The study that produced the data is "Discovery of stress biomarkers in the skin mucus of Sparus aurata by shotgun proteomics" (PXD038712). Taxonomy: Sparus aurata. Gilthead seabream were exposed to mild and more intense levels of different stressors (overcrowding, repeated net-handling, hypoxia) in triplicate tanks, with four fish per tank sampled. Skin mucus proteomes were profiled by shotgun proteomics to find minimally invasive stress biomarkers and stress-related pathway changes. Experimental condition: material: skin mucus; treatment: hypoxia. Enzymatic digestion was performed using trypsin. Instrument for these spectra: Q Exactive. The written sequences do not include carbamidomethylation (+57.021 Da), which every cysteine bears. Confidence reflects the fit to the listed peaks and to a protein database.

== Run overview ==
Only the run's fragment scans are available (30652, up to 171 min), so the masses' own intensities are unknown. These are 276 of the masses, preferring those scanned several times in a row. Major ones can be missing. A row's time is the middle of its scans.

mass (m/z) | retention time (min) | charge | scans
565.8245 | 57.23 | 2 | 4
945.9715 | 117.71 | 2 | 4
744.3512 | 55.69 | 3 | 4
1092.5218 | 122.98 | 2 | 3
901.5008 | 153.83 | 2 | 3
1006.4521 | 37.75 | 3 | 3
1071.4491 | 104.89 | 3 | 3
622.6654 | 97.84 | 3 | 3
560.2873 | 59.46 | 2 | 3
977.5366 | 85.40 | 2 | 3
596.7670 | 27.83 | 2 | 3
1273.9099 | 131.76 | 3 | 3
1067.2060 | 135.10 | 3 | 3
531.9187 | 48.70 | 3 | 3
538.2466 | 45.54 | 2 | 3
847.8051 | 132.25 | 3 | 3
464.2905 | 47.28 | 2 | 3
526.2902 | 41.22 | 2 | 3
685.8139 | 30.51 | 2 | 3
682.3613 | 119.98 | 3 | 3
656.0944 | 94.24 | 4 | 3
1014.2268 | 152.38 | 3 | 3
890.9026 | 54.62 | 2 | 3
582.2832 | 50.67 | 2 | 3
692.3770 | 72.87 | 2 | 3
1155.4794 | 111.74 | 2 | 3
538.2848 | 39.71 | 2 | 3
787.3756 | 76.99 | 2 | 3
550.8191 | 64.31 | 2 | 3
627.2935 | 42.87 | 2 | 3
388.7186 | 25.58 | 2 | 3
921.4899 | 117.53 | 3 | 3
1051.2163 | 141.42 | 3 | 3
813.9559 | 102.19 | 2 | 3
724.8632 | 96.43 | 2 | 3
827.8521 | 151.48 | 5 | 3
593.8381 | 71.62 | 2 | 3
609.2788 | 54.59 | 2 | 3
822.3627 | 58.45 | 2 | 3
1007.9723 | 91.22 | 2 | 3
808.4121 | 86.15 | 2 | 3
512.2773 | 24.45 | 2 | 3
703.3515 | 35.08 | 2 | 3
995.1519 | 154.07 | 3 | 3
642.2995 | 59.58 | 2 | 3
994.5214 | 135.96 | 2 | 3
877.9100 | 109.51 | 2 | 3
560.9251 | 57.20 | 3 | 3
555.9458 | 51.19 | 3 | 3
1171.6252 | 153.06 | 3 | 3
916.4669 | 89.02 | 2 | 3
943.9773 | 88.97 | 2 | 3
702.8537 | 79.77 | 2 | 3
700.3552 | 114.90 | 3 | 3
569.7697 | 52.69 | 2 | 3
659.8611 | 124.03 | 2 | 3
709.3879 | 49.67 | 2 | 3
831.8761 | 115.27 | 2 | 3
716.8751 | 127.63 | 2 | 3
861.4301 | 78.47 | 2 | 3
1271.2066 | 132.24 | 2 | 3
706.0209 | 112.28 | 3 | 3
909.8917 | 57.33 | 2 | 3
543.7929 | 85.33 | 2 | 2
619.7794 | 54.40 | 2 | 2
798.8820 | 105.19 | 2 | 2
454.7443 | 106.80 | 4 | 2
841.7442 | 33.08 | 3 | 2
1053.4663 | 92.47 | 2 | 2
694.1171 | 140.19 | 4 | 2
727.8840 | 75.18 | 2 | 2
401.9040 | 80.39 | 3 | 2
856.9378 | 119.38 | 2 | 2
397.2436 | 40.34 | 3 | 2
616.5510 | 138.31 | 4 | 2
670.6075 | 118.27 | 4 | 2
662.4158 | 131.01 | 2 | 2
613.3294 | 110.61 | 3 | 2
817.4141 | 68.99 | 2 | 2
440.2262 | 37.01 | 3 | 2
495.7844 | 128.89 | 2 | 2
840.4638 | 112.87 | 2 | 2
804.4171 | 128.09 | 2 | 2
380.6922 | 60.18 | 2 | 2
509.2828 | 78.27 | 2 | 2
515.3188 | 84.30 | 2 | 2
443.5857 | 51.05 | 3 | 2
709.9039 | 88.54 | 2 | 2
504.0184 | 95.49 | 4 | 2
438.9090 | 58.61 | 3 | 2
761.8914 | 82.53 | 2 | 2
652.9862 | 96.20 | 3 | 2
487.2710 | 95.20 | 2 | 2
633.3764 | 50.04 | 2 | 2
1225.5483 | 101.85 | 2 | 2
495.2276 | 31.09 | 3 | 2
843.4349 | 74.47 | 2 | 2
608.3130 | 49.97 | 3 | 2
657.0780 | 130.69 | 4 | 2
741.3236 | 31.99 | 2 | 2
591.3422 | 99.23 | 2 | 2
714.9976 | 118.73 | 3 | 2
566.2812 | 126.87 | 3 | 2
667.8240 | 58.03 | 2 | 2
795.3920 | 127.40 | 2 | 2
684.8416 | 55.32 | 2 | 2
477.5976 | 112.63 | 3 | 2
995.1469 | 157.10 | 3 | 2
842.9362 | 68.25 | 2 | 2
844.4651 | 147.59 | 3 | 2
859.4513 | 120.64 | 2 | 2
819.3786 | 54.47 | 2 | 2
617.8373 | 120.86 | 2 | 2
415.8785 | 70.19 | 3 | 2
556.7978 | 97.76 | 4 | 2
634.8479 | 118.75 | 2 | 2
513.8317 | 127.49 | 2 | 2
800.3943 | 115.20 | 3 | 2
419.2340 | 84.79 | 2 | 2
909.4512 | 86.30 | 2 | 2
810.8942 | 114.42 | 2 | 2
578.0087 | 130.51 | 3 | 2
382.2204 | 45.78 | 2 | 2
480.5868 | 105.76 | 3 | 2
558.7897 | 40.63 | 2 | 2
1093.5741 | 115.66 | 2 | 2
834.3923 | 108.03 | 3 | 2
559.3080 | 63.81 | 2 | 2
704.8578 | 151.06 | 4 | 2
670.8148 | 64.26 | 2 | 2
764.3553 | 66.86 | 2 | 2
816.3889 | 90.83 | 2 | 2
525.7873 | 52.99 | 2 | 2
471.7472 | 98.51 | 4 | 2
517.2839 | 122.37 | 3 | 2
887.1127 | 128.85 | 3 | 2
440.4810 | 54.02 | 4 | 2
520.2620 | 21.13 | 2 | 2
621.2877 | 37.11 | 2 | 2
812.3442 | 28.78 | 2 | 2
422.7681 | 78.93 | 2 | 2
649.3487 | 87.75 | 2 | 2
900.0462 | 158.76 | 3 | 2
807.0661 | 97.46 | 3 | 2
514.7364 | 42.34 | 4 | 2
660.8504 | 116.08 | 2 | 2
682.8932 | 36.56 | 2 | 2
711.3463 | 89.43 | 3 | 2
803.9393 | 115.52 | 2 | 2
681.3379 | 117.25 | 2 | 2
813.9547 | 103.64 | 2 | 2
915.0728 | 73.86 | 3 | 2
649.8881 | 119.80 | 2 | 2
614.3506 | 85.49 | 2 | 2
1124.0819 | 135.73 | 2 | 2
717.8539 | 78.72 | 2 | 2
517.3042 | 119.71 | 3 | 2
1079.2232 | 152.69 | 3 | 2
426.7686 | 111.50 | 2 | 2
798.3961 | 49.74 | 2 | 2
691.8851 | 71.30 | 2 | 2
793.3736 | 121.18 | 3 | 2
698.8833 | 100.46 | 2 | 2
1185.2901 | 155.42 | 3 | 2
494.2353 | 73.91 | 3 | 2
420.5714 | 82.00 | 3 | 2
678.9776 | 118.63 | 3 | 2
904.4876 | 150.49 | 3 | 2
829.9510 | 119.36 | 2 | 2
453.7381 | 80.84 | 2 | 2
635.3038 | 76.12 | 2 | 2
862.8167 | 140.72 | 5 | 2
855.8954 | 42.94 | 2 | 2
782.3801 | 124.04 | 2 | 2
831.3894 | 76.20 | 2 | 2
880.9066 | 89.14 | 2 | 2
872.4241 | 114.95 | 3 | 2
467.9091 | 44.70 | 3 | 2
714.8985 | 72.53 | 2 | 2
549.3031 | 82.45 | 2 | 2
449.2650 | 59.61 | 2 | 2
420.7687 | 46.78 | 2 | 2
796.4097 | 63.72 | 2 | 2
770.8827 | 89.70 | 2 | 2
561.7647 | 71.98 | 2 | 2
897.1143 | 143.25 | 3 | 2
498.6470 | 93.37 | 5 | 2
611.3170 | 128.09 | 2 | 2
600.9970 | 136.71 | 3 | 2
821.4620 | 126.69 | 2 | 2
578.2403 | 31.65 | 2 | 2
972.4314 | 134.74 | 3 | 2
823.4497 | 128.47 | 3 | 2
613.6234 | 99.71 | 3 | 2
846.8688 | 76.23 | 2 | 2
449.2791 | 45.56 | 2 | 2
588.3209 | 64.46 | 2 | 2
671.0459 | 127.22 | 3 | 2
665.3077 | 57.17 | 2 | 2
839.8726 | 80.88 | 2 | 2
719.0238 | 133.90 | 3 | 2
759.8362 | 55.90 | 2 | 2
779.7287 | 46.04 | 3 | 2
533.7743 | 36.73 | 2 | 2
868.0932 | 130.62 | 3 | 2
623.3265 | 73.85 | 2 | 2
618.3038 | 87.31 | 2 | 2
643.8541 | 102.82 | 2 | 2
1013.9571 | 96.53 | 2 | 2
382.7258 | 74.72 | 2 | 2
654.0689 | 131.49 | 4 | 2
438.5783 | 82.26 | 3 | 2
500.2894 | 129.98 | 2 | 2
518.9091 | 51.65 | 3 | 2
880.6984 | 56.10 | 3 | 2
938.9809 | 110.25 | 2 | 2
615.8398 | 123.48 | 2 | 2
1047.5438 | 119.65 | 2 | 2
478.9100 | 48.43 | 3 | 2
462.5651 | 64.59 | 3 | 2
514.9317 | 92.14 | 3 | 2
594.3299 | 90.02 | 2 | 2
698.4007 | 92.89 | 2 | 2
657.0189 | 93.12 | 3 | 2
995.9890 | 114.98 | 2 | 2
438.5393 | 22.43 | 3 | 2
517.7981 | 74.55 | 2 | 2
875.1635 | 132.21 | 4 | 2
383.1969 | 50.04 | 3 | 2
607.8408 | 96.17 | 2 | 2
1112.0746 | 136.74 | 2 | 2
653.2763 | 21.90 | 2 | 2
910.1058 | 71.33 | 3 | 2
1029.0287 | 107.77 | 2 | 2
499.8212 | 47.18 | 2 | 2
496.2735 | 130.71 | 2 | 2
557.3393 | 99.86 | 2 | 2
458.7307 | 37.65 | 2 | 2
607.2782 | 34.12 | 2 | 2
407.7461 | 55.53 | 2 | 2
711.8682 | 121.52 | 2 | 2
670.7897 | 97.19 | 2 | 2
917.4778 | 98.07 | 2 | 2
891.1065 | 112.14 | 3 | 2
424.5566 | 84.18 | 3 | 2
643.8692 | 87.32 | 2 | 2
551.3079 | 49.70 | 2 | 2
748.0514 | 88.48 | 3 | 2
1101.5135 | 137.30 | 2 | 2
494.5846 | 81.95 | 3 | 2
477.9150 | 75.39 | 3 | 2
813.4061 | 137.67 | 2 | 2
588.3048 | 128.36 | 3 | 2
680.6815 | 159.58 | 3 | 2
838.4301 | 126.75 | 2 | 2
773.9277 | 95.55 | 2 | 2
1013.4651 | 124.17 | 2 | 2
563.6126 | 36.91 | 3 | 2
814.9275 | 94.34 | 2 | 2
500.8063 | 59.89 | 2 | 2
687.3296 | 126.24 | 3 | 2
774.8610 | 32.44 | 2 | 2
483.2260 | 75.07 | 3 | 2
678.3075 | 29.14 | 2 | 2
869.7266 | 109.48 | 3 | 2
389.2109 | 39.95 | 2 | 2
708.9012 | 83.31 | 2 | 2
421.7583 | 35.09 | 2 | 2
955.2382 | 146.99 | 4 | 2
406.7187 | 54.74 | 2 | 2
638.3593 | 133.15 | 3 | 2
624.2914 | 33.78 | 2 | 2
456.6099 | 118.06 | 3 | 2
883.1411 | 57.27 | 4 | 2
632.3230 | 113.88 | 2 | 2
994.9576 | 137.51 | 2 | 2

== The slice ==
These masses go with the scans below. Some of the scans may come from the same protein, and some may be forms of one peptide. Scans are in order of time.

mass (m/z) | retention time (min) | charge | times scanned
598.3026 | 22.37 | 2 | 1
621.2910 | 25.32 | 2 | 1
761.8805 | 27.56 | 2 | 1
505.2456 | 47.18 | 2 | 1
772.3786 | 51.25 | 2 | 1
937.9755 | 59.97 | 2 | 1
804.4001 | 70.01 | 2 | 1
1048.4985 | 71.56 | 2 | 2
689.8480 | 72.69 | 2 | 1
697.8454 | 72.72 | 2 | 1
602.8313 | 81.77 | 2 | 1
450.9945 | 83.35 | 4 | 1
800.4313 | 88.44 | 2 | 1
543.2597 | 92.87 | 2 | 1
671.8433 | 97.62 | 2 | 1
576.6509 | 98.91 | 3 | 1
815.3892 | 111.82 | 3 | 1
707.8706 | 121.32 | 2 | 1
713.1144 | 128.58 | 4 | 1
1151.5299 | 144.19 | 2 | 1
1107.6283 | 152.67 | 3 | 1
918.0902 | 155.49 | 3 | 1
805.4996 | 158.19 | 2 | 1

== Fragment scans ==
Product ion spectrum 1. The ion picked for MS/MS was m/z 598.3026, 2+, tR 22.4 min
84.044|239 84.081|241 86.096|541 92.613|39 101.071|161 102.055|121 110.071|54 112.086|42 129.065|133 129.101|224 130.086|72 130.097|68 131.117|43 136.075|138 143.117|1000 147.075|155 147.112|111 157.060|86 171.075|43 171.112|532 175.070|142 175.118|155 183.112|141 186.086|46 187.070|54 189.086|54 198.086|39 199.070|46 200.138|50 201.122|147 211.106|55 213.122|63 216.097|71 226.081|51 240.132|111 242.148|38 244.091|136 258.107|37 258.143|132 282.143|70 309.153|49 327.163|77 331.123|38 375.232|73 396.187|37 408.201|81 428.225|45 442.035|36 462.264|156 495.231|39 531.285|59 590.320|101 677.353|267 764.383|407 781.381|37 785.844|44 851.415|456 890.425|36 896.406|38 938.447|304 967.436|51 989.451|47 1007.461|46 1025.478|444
Annotation: [(175.118, "y1 +R"), (375.232, "y3 +SL"), (462.264, "y4 +S"), (590.320, "y5 +Q"), (677.353, "y6 +S"), (764.383, "y7 +S"), (851.415, "y8 +S"), (938.447, "y9 +S"), (1025.478, "y10 +S"), (171.112, "b2 +GL"), (258.143, "b3 +S"), (1007.461, "y10-H2O"), (240.132, "b3-H2O"), (327.163, "b4-H2O"), (143.117, "a2"), (147.075, "internal SS-CO"), (157.060, "internal SS-H2O"), (175.070, "internal SS"), (183.112, "internal LS-H2O"), (198.086, "internal SQ-H2O"), (201.122, "internal LS"), (216.097, "internal SQ"), (84.044, "Q-NH3 immonium"), (86.096, "L/I immonium"), (101.071, "Q immonium"), (112.086, "R-NH3 immonium")]
Peptide: GLSSSSSQSSLR
Conf.: 0.90

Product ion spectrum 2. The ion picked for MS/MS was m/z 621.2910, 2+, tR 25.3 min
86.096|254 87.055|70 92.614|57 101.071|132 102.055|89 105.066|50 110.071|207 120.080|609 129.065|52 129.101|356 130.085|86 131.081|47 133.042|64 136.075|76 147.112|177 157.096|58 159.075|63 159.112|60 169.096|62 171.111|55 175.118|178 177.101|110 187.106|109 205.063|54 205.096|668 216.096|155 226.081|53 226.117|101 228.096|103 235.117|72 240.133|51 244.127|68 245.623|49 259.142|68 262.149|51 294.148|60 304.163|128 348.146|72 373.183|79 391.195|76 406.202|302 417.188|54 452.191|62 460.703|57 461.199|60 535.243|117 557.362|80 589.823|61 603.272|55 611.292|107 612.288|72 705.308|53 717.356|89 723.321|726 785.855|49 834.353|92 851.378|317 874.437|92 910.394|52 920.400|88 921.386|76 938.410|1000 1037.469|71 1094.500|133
Annotation: [(175.118, "y1 +R"), (262.149, "y2 +S"), (406.202, "y4 +GS"), (535.243, "y5 +E"), (723.321, "y7 +TS"), (851.378, "y8 +Q"), (938.410, "y9 +S"), (1037.469, "y10 +V"), (1094.500, "y11 +G"), (205.096, "b2 +FG"), (304.163, "b3 +V"), (391.195, "b4 +S"), (705.308, "y7-H2O"), (834.353, "y8-NH3"), (417.188, "y8-H2O++"), (920.400, "y9-H2O"), (921.386, "y9-NH3"), (460.703, "y9-H2O++"), (461.199, "y9-NH3++"), (373.183, "b4-H2O"), (603.272, "b6-NH3"), (177.101, "a2"), (129.101, "internal GV-CO"), (157.096, "internal GV"), (159.112, "internal VS-CO"), (169.096, "internal VS-H2O"), (187.106, "internal VS"), (216.096, "internal SQ"), (226.117, "internal GVS-H2O"), (244.127, "internal GVS"), (101.071, "Q immonium"), (102.055, "E immonium"), (120.080, "F immonium")]
Peptide: FGVSQTSEGSSR
Conf.: 0.99

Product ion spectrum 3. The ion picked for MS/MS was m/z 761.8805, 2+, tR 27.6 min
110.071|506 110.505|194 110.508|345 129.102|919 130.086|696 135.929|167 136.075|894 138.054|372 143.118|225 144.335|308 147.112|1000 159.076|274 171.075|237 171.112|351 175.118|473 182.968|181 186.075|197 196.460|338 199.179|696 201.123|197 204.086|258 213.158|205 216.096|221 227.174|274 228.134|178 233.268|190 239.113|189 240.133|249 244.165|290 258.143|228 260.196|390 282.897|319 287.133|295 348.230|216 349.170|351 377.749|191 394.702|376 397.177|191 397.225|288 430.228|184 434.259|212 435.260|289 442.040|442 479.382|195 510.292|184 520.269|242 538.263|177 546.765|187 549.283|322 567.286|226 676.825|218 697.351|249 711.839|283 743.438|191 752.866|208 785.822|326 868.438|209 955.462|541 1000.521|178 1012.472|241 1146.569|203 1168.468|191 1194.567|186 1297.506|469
Annotation: no assignments
Peptide: unknown

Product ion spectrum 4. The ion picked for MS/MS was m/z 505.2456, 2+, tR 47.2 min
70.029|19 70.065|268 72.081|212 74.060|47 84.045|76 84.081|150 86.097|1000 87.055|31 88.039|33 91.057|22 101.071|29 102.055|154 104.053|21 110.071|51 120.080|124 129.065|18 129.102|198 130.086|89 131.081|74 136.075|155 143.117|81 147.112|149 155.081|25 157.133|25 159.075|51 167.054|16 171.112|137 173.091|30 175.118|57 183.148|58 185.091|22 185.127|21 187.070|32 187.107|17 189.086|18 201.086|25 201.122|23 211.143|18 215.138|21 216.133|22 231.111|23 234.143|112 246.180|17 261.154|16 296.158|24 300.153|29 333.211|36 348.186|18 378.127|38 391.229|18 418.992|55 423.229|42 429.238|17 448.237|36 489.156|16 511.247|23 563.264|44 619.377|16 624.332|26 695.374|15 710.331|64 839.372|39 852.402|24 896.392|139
Annotation: [(147.112, "y1 +K"), (234.143, "y2 +S"), (333.211, "y3 +V"), (448.237, "y4 +D"), (563.264, "y5 +D"), (710.331, "y6 +F"), (839.372, "y7 +E"), (896.392, "y8 +G"), (171.112, "b2 +LG"), (300.153, "b3 +E"), (129.102, "y1-H2O"), (130.086, "y1-NH3"), (216.133, "y2-H2O"), (143.117, "a2"), (159.075, "internal GE-CO"), (187.070, "internal GE"), (187.107, "internal VS"), (378.127, "internal FDD"), (72.081, "V immonium"), (84.045, "E-H2O immonium"), (84.081, "K-NH3 immonium"), (86.097, "L/I immonium"), (88.039, "D immonium"), (102.055, "E immonium"), (120.080, "F immonium")]
Peptide: LGEFDDVSK
Conf.: 0.99

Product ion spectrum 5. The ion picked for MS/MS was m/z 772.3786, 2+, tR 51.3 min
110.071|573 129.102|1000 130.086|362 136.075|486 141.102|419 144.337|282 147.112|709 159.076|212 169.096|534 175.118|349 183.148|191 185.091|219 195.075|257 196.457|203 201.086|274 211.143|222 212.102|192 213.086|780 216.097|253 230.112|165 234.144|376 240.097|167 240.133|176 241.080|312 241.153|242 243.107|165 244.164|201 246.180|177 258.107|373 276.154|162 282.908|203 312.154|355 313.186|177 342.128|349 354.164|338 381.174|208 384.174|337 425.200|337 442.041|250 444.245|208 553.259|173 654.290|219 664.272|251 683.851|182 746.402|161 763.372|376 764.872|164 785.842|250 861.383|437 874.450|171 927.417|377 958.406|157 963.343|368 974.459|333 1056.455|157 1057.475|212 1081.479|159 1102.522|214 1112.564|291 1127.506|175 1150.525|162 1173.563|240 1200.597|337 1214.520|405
Annotation: [(147.112, "y1 +K"), (861.383, "y8"), (974.459, "y9 +L"), (1102.522, "y10 +Q"), (258.107, "b2 +QE"), (129.102, "y1-H2O"), (130.086, "y1-NH3"), (240.097, "b2-H2O"), (241.080, "b2-NH3"), (354.164, "b3-NH3"), (425.200, "b4-NH3"), (553.259, "b5-NH3"), (230.112, "a2"), (763.372, "p-H2O++"), (313.186, "internal LAQ"), (110.071, "H immonium")]
Peptide: QELAQLMNSTGSHK
Conf.: 0.90

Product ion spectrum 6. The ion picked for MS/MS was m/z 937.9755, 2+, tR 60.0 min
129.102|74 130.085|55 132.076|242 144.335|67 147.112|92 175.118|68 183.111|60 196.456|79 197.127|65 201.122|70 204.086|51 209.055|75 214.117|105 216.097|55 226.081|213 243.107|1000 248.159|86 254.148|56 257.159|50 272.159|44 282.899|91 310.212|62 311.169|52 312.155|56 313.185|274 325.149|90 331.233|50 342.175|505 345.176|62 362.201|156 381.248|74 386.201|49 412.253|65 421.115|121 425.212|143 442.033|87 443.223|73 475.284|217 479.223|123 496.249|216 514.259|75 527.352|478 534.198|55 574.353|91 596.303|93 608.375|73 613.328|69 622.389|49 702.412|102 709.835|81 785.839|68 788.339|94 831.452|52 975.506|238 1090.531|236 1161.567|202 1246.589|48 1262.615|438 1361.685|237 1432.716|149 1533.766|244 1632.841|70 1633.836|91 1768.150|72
Annotation: [(147.112, "y1 +K"), (248.159, "y2 +T"), (362.201, "y3 +N"), (475.284, "y4 +I"), (574.353, "y5 +V"), (702.412, "y6 +Q"), (831.452, "y7 +E"), (975.506, "y9 +GS"), (1090.531, "y10 +D"), (1161.567, "y11 +A"), (1262.615, "y12 +T"), (1361.685, "y13 +V"), (1432.716, "y14 +A"), (1533.766, "y15 +T"), (1632.841, "y16 +V"), (243.107, "b2 +NQ"), (342.175, "b3 +V"), (443.223, "b4 +T"), (514.259, "b5 +A"), (613.328, "b6 +V"), (129.102, "y1-H2O"), (130.085, "y1-NH3"), (345.176, "y3-NH3"), (226.081, "b2-NH3"), (325.149, "b3-NH3"), (425.212, "b4-H2O"), (496.249, "b5-H2O"), (596.303, "b6-NH3"), (183.111, "internal VT-H2O"), (201.122, "internal VT"), (216.097, "internal NT"), (254.148, "internal VTA-H2O"), (272.159, "internal VTA"), (1633.836, "y16 isotope")]
Peptide: NQVTAVTADGSEQVINTK
Conf.: 0.99

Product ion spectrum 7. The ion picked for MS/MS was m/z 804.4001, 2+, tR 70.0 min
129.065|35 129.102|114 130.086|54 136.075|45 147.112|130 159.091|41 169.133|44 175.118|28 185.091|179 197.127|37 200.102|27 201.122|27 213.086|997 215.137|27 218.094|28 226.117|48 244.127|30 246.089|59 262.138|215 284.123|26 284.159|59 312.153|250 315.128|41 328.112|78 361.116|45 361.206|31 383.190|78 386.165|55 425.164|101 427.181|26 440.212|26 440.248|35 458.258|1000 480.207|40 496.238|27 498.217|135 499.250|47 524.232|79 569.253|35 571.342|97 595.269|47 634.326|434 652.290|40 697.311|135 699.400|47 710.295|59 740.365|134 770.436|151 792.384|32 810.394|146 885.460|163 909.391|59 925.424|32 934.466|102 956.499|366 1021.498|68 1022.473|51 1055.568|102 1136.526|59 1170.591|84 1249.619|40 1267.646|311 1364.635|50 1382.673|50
Annotation: [(147.112, "y1 +K"), (262.138, "y2 +D"), (361.206, "y3 +V"), (458.258, "y4 +P"), (571.342, "y5 +I"), (699.400, "y6 +Q"), (770.436, "y7 +A"), (885.460, "y8 +D"), (956.499, "y9 +A"), (1055.568, "y10 +V"), (1170.591, "y11 +D"), (1267.646, "y12 +P"), (634.326, "y12++"), (1382.673, "y13 +D"), (740.365, "y14++ +P"), (129.065, "b2 +GA"), (226.117, "b3 +P"), (652.290, "b7"), (909.391, "b10 +ADA"), (129.102, "y1-H2O"), (130.086, "y1-NH3"), (244.127, "y2-H2O"), (440.248, "y4-H2O"), (169.133, "internal PV-CO"), (185.091, "internal PD-CO"), (197.127, "internal PV"), (200.102, "internal AQ"), (213.086, "internal PD"), (284.123, "internal APD"), (312.153, "internal PDV"), (315.128, "internal DAQ"), (328.112, "internal DPD"), (383.190, "internal PDVA"), (386.165, "internal ADAQ"), (425.164, "internal PDPD"), (427.181, "internal DPDV"), (498.217, "internal PDVAD"), (524.232, "internal PDPDV"), (569.253, "internal PDVADA"), (595.269, "internal PDPDVA")]
Peptide: GAPDPDVADAQIPVDK
Conf.: 0.99

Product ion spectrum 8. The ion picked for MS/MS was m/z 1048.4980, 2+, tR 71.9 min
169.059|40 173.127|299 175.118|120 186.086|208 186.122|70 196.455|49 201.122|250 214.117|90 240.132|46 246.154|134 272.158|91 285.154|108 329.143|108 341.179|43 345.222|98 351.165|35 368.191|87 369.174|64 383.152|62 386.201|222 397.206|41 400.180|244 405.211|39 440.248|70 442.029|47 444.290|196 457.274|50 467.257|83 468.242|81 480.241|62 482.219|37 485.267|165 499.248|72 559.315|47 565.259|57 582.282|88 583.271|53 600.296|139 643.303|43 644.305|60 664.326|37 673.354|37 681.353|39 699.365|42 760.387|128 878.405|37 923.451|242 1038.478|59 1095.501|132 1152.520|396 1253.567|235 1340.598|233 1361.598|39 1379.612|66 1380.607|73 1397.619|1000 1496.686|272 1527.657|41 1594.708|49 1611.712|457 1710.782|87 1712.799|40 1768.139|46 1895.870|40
Annotation: [(175.118, "y1 +R"), (246.154, "y2 +A"), (345.222, "y3 +V"), (444.290, "y4 +V"), (559.315, "y5 +D"), (673.354, "y6 +N"), (760.387, "y7 +S"), (923.451, "y8 +Y"), (1038.478, "y9 +D"), (1095.501, "y10 +G"), (1152.520, "y11 +G"), (1253.567, "y12 +T"), (1340.598, "y13 +S"), (1397.619, "y14 +G"), (1496.686, "y15 +V"), (1611.712, "y16 +D"), (1710.782, "y17 +V"), (1895.870, "y19 +AN"), (201.122, "b2 +TV"), (272.158, "b3 +A"), (386.201, "b4 +N"), (485.267, "b5 +V"), (600.296, "b6 +D"), (699.365, "b7 +V"), (1379.612, "y14-H2O"), (368.191, "b4-H2O"), (369.174, "b4-NH3"), (467.257, "b5-H2O"), (468.242, "b5-NH3"), (582.282, "b6-H2O"), (583.271, "b6-NH3"), (681.353, "b7-H2O"), (173.127, "a2"), (457.274, "a5"), (186.086, "internal AN"), (186.122, "internal NV-CO"), (214.117, "internal NV"), (285.154, "internal VAN"), (329.143, "internal NVD"), (400.180, "internal ANVD"), (1380.607, "y14-H2O isotope")]
Peptide: TVANVDVGSTGGDYSNDVVAR
Conf.: 0.99

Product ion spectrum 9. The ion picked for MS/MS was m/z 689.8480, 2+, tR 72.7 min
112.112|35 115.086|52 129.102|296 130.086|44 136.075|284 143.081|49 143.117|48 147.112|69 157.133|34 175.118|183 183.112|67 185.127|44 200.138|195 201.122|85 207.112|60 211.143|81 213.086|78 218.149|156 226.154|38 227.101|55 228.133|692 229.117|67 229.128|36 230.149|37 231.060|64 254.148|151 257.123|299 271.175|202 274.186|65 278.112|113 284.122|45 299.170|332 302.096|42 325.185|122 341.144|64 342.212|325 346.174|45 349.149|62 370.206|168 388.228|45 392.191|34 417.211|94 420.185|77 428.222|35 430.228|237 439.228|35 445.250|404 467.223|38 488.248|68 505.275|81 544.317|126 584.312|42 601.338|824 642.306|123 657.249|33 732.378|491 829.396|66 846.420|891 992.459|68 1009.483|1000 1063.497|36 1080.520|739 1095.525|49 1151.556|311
Annotation: [(175.118, "y1 +R"), (274.186, "y2 +V"), (388.228, "y3 +N"), (445.250, "y4 +G"), (544.317, "y5 +V"), (601.338, "y6 +G"), (732.378, "y7 +M"), (846.420, "y8 +N"), (1009.483, "y9 +Y"), (1080.520, "y10 +A"), (1151.556, "y11 +A"), (228.133, "b3 +GGI"), (299.170, "b4 +A"), (370.206, "b5 +A"), (428.222, "y4-NH3"), (584.312, "y6-NH3"), (829.396, "y8-NH3"), (992.459, "y9-NH3"), (1063.497, "y10-NH3"), (200.138, "a3"), (271.175, "a4"), (342.212, "a5"), (115.086, "internal AA-CO"), (143.081, "internal AA"), (157.133, "internal IA-CO"), (185.127, "internal IA"), (278.112, "internal YN"), (349.149, "internal AYN"), (420.185, "internal AAYN"), (136.075, "Y immonium")]
Peptide: GGIAAYNMGVGNVR
Conf.: 0.99

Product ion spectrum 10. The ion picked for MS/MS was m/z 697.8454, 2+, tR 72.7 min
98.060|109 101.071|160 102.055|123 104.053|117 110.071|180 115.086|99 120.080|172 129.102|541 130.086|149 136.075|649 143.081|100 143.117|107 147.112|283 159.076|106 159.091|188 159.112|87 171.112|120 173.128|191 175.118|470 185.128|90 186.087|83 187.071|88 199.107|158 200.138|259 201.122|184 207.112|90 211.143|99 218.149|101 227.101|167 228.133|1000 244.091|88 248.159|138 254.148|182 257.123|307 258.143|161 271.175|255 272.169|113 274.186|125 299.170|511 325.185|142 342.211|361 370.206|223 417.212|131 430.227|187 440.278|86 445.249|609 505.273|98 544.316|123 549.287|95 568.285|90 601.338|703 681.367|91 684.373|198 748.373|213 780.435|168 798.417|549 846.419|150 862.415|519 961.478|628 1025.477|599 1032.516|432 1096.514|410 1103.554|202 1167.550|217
Compared with scan 9, the neutral mass is about 15.99 Da heavier. The peaks in common include that scan's b3, b4, b5, y1, y2, y4, y5 and y6. Moved by the same mass: that scan's y7 to 748.373, y8 to 862.415, y9 to 1025.477, y10 to 1096.514, y11 to 1167.550.
Annotation: [(175.118, "y1 +R"), (274.186, "y2 +V"), (445.249, "y4 +GN"), (544.316, "y5 +V"), (601.338, "y6 +G"), (748.373, "y7 +M(+15.99)"), (862.415, "y8 +N"), (1025.477, "y9 +Y"), (1096.514, "y10 +A"), (1167.550, "y11 +A"), (228.133, "b3 +GGI"), (299.170, "b4 +A"), (370.206, "b5 +A"), (684.373, "y7-CH4SO"), (798.417, "y8-CH4SO"), (961.478, "y9-CH4SO"), (1032.516, "y10-CH4SO"), (1103.554, "y11-CH4SO"), (200.138, "a3"), (271.175, "a4"), (342.211, "a5"), (115.086, "internal AA-CO"), (143.081, "internal AA"), (143.117, "internal GI-CO"), (171.112, "internal GI"), (185.128, "internal IA"), (104.053, "M immonium"), (136.075, "Y immonium")]
Peptide: GGIAAYNM(+15.99)GVGNVR
Conf.: 0.99
Looks chimeric with: LPHGYIVPEQDQYATETK [z=3] - y1 147.112, b2 211.143, y2 248.159, y5 549.287, b5 568.285, b6 681.367, b7 780.435

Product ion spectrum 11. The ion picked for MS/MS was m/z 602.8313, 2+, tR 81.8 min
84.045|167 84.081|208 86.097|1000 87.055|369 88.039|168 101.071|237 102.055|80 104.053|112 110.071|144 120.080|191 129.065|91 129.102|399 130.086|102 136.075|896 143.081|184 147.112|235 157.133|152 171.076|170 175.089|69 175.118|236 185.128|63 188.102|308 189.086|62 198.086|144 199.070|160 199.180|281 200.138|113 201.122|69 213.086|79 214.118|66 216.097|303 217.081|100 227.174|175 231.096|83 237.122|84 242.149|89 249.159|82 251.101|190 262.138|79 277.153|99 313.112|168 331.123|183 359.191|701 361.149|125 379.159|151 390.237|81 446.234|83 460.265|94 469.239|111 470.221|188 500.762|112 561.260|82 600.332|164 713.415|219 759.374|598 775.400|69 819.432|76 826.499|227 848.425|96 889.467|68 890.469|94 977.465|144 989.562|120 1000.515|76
Annotation: [(147.112, "y1 +K"), (989.562, "y9"), (216.097, "b3 +SGA"), (600.332, "b7"), (129.102, "y1-H2O"), (130.086, "y1-NH3"), (198.086, "b3-H2O"), (469.239, "b6-H2O"), (188.102, "a3"), (242.149, "internal GAI"), (313.112, "internal SEN-H2O"), (331.123, "internal SEN"), (84.045, "E-H2O immonium"), (84.081, "K-NH3 immonium"), (86.097, "L/I immonium"), (87.055, "N immonium"), (102.055, "E immonium")]
Peptide: SGAISAIKSENK
Conf.: 0.90

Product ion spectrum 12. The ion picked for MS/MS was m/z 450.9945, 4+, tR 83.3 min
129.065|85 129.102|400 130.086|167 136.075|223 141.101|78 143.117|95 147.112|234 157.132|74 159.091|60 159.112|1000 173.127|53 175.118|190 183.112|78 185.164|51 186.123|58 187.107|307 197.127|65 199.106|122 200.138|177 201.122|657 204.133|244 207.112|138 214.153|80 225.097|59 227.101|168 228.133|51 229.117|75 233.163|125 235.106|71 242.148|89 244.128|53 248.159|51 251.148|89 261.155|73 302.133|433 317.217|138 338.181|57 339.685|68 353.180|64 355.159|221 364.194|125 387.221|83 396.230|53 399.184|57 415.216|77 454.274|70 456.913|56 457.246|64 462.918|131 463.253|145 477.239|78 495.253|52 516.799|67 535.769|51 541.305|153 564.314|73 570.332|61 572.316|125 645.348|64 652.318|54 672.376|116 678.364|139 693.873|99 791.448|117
Annotation: [(147.112, "y1 +K"), (204.133, "y2 +G"), (317.217, "y3 +L"), (159.112, "y3++"), (454.274, "y4 +H"), (541.305, "y5 +S"), (678.364, "y6 +H"), (339.685, "y6++"), (791.448, "y7 +L"), (396.230, "y7++"), (516.799, "y9++ +IQ"), (645.348, "y11++ +EQ"), (693.873, "y12++ +P"), (462.918, "y12+++"), (187.107, "b2 +SV"), (302.133, "b3 +D"), (415.216, "b4 +I"), (129.102, "y1-H2O"), (130.086, "y1-NH3"), (186.123, "y2-H2O"), (387.221, "y7-H2O++"), (572.316, "y10-NH3++"), (199.106, "internal PE-CO"), (201.122, "internal DI-CO"), (214.153, "internal QI-CO"), (225.097, "internal HS"), (227.101, "internal PE"), (229.117, "internal DI"), (242.148, "internal QI"), (251.148, "internal LH"), (338.181, "internal LHS"), (355.159, "internal PEQ"), (463.253, "y12+++ isotope")]
Peptide: SVDIPEQIQLHSHLGK
Conf.: 0.99

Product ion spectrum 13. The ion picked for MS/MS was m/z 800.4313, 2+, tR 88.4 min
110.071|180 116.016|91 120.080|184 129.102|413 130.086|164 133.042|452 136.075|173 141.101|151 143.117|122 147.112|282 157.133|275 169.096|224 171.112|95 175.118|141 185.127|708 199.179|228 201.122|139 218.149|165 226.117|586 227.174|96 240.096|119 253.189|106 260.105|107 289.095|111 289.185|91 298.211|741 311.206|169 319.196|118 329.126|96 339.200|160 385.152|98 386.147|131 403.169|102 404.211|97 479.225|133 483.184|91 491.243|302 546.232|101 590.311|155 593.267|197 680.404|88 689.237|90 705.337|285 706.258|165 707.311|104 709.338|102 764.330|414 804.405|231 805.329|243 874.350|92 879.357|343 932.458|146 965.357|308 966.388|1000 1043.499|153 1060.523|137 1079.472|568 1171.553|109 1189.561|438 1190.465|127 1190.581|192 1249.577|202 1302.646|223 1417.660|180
Annotation: [(147.112, "y1 +K"), (218.149, "y2 +A"), (289.185, "y3 +A"), (404.211, "y4 +D"), (491.243, "y5 +S"), (590.311, "y6 +V"), (705.337, "y7 +D"), (804.405, "y8 +V"), (932.458, "y9 +Q"), (1060.523, "y10 +Q"), (1189.561, "y11 +E"), (1302.646, "y12 +I"), (185.127, "b2 +AL"), (298.211, "b3 +L"), (129.102, "y1-H2O"), (130.086, "y1-NH3"), (201.122, "y2-NH3"), (1043.499, "y10-NH3"), (1171.553, "y11-H2O"), (157.133, "a2")]
Peptide: ALLIEQQVDVSDAAK
Conf.: 0.99

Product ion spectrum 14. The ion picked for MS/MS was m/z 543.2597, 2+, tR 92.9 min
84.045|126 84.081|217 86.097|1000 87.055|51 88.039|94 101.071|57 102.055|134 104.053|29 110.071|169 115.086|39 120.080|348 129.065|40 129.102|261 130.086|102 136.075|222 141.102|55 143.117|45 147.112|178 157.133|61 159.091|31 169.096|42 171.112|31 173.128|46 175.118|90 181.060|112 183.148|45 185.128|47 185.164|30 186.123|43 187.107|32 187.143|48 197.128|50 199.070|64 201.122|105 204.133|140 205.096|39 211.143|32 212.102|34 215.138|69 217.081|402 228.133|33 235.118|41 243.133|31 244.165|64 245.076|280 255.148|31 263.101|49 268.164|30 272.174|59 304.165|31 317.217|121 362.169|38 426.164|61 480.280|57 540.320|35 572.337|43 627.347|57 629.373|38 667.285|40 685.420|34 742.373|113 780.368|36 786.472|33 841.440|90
Annotation: [(147.112, "y1 +K"), (204.133, "y2 +G"), (317.217, "y3 +L"), (480.280, "y4 +Y"), (627.347, "y5 +F"), (742.373, "y6 +D"), (841.440, "y7 +V"), (245.076, "b2 +DE"), (129.102, "y1-H2O"), (130.086, "y1-NH3"), (186.123, "y2-H2O"), (187.107, "y2-NH3"), (88.039, "a1"), (217.081, "a2"), (143.117, "internal LG-CO"), (171.112, "internal LG"), (263.101, "internal DF"), (362.169, "internal VDF"), (426.164, "internal DFY"), (84.045, "E-H2O immonium"), (84.081, "K-NH3 immonium"), (86.097, "L/I immonium"), (102.055, "E immonium"), (120.080, "F immonium"), (136.075, "Y immonium")]
Peptide: DEVDFYLGK
Conf.: 0.99

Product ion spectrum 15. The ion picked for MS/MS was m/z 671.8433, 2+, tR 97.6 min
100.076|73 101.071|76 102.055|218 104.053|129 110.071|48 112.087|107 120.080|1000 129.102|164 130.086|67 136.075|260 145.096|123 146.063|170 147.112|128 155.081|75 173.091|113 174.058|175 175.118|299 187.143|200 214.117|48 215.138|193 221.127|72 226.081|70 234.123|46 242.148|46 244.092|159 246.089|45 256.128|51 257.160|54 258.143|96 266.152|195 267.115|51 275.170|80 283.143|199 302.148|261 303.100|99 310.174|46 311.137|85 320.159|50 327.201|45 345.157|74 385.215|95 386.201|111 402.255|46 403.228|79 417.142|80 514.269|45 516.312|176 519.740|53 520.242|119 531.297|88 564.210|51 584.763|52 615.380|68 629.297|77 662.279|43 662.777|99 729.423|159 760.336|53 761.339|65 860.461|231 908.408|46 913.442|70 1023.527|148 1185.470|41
Annotation: [(147.112, "y1 +K"), (275.170, "y2 +Q"), (403.228, "y3 +Q"), (516.312, "y4 +L"), (615.380, "y5 +V"), (729.423, "y6 +N"), (860.461, "y7 +M"), (1023.527, "y8 +Y"), (173.091, "b2 +AT"), (320.159, "b3 +F"), (129.102, "y1-H2O"), (130.086, "y1-NH3"), (257.160, "y2-H2O"), (258.143, "y2-NH3"), (385.215, "y3-H2O"), (386.201, "y3-NH3"), (155.081, "b2-H2O"), (302.148, "b3-H2O"), (145.096, "a2"), (214.117, "internal NV"), (242.148, "internal LQ"), (246.089, "internal MN"), (283.143, "internal FY-CO"), (311.137, "internal FY"), (327.201, "internal NVL"), (345.157, "internal MNV"), (101.071, "Q immonium"), (104.053, "M immonium"), (120.080, "F immonium"), (136.075, "Y immonium")]
Peptide: ATFYMNVLQQK
Conf.: 0.99

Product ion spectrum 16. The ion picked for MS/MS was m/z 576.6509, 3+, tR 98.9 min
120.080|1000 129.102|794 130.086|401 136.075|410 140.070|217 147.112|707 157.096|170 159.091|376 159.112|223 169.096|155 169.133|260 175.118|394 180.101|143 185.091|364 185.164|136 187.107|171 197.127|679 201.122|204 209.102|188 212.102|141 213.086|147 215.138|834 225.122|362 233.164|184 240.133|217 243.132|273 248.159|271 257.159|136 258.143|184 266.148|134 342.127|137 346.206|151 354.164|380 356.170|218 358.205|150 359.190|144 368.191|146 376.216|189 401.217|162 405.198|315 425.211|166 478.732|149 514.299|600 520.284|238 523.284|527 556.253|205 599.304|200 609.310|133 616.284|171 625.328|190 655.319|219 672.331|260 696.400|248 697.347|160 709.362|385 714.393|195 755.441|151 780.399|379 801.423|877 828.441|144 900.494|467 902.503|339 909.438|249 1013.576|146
Annotation: [(147.112, "y1 +K"), (714.393, "y6"), (801.423, "y7 +S"), (401.217, "y7++"), (900.494, "y8 +V"), (1013.576, "y9 +L"), (197.127, "b2 +VP"), (828.441, "b9"), (129.102, "y1-H2O"), (130.086, "y1-NH3"), (266.148, "b3-H2O"), (697.347, "b8-H2O"), (169.133, "a2"), (359.190, "internal SSAL"), (425.211, "internal SSLH")]
Peptide: VPSVSSSALVSSLHMVK
Conf.: 0.90

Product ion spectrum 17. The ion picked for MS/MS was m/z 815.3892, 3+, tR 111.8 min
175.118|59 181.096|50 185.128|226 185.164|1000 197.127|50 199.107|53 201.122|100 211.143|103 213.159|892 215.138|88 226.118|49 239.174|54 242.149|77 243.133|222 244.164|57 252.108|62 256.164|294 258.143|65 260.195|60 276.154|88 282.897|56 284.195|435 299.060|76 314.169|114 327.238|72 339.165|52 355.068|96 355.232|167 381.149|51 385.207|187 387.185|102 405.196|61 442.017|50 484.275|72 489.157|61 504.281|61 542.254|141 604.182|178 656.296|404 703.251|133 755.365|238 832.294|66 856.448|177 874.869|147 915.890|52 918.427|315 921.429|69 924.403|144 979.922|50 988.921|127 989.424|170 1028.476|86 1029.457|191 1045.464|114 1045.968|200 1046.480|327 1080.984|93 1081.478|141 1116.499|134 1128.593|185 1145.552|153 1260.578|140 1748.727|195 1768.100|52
Annotation: [(175.118, "y1 +R"), (339.165, "y6++"), (924.403, "y16++"), (1080.984, "y19++ +EAL"), (284.195, "b3 +AVL"), (484.275, "b5 +EA"), (1260.578, "b12"), (915.890, "y16-NH3++"), (1081.478, "y19++ isotope")]
Peptide: AVLEALGSCMNNKYSEGYPGQR
Conf.: 0.85

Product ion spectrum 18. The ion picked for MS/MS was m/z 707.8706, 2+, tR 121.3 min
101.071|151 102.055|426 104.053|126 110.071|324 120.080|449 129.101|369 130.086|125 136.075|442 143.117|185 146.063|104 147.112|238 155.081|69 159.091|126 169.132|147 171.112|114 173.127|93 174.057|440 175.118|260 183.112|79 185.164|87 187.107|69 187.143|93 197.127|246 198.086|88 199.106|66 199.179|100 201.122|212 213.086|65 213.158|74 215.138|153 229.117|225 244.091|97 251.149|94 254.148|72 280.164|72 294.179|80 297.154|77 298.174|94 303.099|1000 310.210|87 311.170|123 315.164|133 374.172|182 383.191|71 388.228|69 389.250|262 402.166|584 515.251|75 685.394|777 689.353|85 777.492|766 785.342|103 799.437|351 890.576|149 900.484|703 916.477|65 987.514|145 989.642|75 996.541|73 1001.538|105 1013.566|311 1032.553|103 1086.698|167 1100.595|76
Annotation: [(175.118, "y1 +R"), (388.228, "y3 +NV"), (685.394, "y6 +PTV"), (799.437, "y7 +N"), (900.484, "y8 +T"), (1013.566, "y9 +I"), (174.057, "b1 +(+42.01)-M"), (303.099, "b2 +E"), (402.166, "b3 +V"), (515.251, "b4 +I"), (996.541, "y9-NH3"), (146.063, "a1"), (374.172, "a3"), (280.164, "internal PTV-H2O"), (297.154, "internal TVN-H2O"), (298.174, "internal PTV"), (315.164, "internal TVN"), (102.055, "E immonium"), (104.053, "M immonium")]
Peptide: (+42.01)-MEVITNPTVNVR
Conf.: 0.99

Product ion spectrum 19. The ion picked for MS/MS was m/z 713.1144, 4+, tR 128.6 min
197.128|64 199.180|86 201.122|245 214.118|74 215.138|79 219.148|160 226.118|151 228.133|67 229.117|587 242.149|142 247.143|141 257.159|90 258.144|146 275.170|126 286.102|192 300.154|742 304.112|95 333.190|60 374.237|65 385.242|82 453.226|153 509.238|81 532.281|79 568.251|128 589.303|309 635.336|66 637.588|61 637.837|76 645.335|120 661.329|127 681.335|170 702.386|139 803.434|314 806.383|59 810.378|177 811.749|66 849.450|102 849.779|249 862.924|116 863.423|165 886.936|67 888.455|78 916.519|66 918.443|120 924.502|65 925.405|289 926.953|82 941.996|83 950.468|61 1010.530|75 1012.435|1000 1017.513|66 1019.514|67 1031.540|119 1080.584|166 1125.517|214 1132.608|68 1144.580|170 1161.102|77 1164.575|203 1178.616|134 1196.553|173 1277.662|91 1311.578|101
Annotation: [(275.170, "y2 +QK"), (374.237, "y3 +V"), (1017.513, "y8"), (1164.575, "y9 +F"), (1277.662, "y10 +L"), (849.450, "y14++"), (941.996, "y16++ +NA"), (1010.530, "y17++ +H"), (1161.102, "y20++ +TSI"), (304.112, "b3 +TSD"), (257.159, "y2-H2O"), (258.144, "y2-NH3"), (286.102, "b3-H2O"), (568.251, "b11-NH3++")]
Peptide: TSDPQTSIHNALVAHLFQNCQLVQK
Conf.: 0.90
Looks chimeric with: LDALSDEIDFMR [z=2] - b2 229.117, b3 300.154, y3 453.226, y5 681.335, y6 810.378, y7 925.405, y8 1012.435, y9 1125.517, y10 1196.553, y11 1311.578

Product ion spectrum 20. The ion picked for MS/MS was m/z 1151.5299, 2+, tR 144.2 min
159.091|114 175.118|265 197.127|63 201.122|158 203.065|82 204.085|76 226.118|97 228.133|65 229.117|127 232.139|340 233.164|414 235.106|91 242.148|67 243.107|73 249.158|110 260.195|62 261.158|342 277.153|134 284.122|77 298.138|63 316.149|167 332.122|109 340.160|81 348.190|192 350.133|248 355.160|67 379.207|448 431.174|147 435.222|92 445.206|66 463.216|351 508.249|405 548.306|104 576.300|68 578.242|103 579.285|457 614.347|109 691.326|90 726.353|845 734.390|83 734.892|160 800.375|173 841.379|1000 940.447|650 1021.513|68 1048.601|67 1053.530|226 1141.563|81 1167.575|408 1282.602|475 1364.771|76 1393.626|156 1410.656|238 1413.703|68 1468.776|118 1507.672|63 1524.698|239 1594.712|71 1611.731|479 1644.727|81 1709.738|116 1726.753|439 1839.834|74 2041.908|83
Annotation: [(175.118, "y1 +R"), (232.139, "y2 +G"), (379.207, "y3 +F"), (508.249, "y4 +E"), (579.285, "y5 +A"), (726.353, "y6 +F"), (841.379, "y7 +D"), (940.447, "y8 +V"), (1053.530, "y9 +L"), (1167.575, "y10 +N"), (1282.602, "y11 +D"), (1410.656, "y12 +Q"), (1524.698, "y13 +N"), (1611.731, "y14 +S"), (1726.753, "y15 +D"), (1839.834, "y16 +L"), (2041.908, "y18 +SD"), (261.158, "b2 +IF"), (348.190, "b3 +S"), (463.216, "b4 +D"), (576.300, "b5 +L"), (691.326, "b6 +D"), (1393.626, "y12-NH3"), (1507.672, "y13-NH3"), (1594.712, "y14-NH3"), (1709.738, "y15-NH3"), (445.206, "b4-H2O"), (233.164, "a2"), (435.222, "a4"), (548.306, "a5"), (201.122, "internal DL-CO"), (203.065, "internal SD"), (228.133, "internal NL"), (229.117, "internal DL"), (235.106, "internal FS"), (243.107, "internal NQ"), (298.138, "internal SDL-H2O"), (316.149, "internal SDL"), (332.122, "internal FSD-H2O"), (350.133, "internal FSD"), (431.174, "internal SDLD")]
Peptide: IFSDLDSNQDNLVDFAEFGR
Conf.: 0.99

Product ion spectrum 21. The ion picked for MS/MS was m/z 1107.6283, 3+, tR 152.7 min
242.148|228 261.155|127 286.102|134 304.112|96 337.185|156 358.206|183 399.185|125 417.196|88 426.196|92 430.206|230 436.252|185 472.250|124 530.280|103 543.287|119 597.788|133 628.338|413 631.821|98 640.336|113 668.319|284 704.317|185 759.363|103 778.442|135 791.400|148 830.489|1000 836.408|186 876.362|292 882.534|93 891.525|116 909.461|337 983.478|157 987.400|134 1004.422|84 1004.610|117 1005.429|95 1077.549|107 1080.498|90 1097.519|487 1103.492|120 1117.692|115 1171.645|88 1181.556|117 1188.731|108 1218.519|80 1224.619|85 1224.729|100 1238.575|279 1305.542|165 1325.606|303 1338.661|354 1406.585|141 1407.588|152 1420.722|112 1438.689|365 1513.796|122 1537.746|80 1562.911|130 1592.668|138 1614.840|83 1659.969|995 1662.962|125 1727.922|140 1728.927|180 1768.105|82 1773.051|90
Annotation: [(261.155, "y2 +NK"), (358.206, "y3 +P"), (472.250, "y4 +N"), (543.287, "y5 +A"), (882.534, "y8 +LLL"), (1224.729, "y11 +TQI"), (1562.911, "y15"), (1659.969, "y16 +P"), (830.489, "y16++"), (1773.051, "y17 +L"), (242.148, "b2 +LQ"), (436.252, "b4 +PP"), (909.461, "b9"), (1077.549, "b11 +PA"), (1224.619, "b12 +F"), (1338.661, "b13 +N"), (337.185, "internal PPAA"), (426.196, "internal PPSGS"), (430.206, "internal PAFN")]
Peptide: LQPPSGSELPAFNPILPPAAVTQILLLANPNK
Conf.: 0.90
Looks chimeric with: DSTLIMQLLRDNLTLWTSDVQGDGEEQNK [z=3] - b3 304.112, b4 417.196, b5 530.280, y6 704.317, y8 876.362, y9 1004.422, y10 1103.492, b10 1171.645, y11 1218.519, y12 1305.542, b13 1513.796, y14 1592.668, b14 1614.840, b15 1727.922

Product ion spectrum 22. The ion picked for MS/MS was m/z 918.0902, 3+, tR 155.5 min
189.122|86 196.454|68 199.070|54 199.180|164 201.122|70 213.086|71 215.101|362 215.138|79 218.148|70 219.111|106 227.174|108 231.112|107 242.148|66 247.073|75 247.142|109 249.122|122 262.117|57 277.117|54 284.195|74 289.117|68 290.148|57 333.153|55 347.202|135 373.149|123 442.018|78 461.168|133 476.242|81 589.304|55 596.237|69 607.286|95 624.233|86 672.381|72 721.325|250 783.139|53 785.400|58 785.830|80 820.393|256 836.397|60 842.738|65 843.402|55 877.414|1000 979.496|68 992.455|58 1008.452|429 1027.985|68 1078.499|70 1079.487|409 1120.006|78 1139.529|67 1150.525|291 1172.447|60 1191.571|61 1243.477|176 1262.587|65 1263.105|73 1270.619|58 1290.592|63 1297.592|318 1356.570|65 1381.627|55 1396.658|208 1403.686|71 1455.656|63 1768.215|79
Annotation: [(347.202, "y3 +TAR"), (476.242, "y4 +E"), (607.286, "y5 +M"), (721.325, "y6 +N"), (820.393, "y7 +V"), (877.414, "y8 +G"), (1008.452, "y9 +M"), (1079.487, "y10 +A"), (1150.525, "y11 +A"), (1297.592, "y12 +F"), (1396.658, "y13 +V"), (215.101, "b2 +DV"), (461.168, "b4 +MD"), (624.233, "b5 +Y"), (1172.447, "b10"), (1243.477, "b11 +A"), (1356.570, "b12 +I"), (596.237, "a5"), (219.111, "internal FA"), (247.073, "internal MD"), (247.142, "internal VF"), (262.117, "internal NF"), (284.195, "internal AIV"), (290.148, "internal FAA"), (333.153, "internal NFA")]
Peptide: DVMDYSAENFAIVFAAMGVNMETAR
Conf.: 0.90

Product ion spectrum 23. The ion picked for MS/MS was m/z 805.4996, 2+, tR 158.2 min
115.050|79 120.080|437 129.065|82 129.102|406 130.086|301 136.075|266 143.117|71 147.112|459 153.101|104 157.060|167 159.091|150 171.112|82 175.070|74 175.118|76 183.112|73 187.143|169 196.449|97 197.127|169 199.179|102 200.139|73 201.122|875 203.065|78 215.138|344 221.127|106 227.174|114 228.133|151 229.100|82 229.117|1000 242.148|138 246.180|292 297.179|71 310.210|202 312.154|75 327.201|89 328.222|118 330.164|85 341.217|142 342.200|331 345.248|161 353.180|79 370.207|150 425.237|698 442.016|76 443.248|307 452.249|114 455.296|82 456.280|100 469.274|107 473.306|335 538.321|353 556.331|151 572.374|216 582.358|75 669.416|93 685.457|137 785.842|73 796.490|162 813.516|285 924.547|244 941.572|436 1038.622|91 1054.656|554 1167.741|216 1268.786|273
Annotation: [(147.112, "y1 +K"), (246.180, "y2 +V"), (345.248, "y3 +V"), (473.306, "y4 +Q"), (572.374, "y5 +V"), (685.457, "y6 +L"), (813.516, "y7 +Q"), (941.572, "y8 +Q"), (1054.656, "y9 +L"), (1167.741, "y10 +L"), (1268.786, "y11 +T"), (229.117, "b2 +DL"), (342.200, "b3 +L"), (443.248, "b4 +T"), (556.331, "b5 +L"), (669.416, "b6 +L"), (1038.622, "b9 +QQL"), (129.102, "y1-H2O"), (130.086, "y1-NH3"), (328.222, "y3-NH3"), (455.296, "y4-H2O"), (456.280, "y4-NH3"), (924.547, "y8-NH3"), (425.237, "b4-H2O"), (538.321, "b5-H2O"), (201.122, "a2"), (796.490, "p-H2O++"), (187.143, "internal LT-CO"), (197.127, "internal LT-H2O"), (199.179, "internal LL-CO"), (200.139, "internal VQ-CO"), (215.138, "internal LT"), (227.174, "internal LL"), (228.133, "internal VQ"), (242.148, "internal LQ"), (327.201, "internal VQV"), (341.217, "internal QLV"), (370.207, "internal LQQ"), (469.274, "internal QQLV")]
Peptide: DLLTLLQQLVQVVK
Conf.: 0.99

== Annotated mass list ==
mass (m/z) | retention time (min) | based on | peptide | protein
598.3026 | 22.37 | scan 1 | GLSSSSSQSSLR | TBC1D4
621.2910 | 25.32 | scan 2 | FGVSQTSEGSSR | PPP6R2
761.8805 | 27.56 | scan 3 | unassigned | -
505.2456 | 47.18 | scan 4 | LGEFDDVSK | TBCB
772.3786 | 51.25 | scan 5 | QELAQLMNSTGSHK | COPS4
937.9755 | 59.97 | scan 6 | NQVTAVTADGSEQVINTK | DLD
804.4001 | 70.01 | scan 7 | GAPDPDVADAQIPVDK | sirt5b
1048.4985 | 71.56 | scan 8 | TVANVDVGSTGGDYSNDVVAR | Lysozyme g (A0A671VMJ2)
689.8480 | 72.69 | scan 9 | GGIAAYNMGVGNVR | Lysozyme g (A0A671VMJ2)
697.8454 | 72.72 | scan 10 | GGIAAYNM(+15.99)GVGNVR | Lysozyme g (A0A671VMJ2)
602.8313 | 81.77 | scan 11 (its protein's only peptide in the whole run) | SGAISAIKSENK | NELFE (rests on one peptide)
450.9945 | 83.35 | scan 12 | SVDIPEQIQLHSHLGK | DHTKD1
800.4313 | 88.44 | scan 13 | ALLIEQQVDVSDAAK | RANGAP1
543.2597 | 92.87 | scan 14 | DEVDFYLGK | RPL35A
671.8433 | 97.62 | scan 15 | ATFYMNVLQQK | COPG2
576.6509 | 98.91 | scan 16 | VPSVSSSALVSSLHMVK | COPG2
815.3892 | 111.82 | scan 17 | AVLEALGSCMNNKYSEGYPGQR | SHMT1
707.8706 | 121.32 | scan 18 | (+42.01)-MEVITNPTVNVR | TBCB
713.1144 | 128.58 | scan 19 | TSDPQTSIHNALVAHLFQNCQLVQK | PPP6R2
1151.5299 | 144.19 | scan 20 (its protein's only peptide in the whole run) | IFSDLDSNQDNLVDFAEFGR | Protein S100 (A0A671USG8) (rests on one peptide)
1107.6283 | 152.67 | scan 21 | LQPPSGSELPAFNPILPPAAVTQILLLANPNK | GGA1
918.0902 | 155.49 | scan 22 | DVMDYSAENFAIVFAAMGVNMETAR | atp6v1ba
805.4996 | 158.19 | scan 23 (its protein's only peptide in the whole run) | DLLTLLQQLVQVVK | NCAPG (rests on one peptide)

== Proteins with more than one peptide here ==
- Scans 2 and 19: 2 peptides of Protein phosphatase 6, regulatory subunit 2a (PPP6R2, A0A671Y9Z8). These scans cover residues 436-460 and 662-673 of its 893 residues.
- Scans 4 and 18: 2 peptides of Tubulin folding cofactor B (TBCB, A0A671VWR8). These scans cover residues 1-12 and 93-101 of its 242 residues.
- Scans 8, 9 and 10: 2 peptides of Lysozyme g (LOC115585860, A0A671VMJ2). These scans cover residues 144-178 of its 188 residues.
- Scans 15 and 16: 2 peptides of Coatomer subunit gamma (COPG2, A0A671Z1E9). These scans cover residues 152-168 and 528-538 of its 873 residues.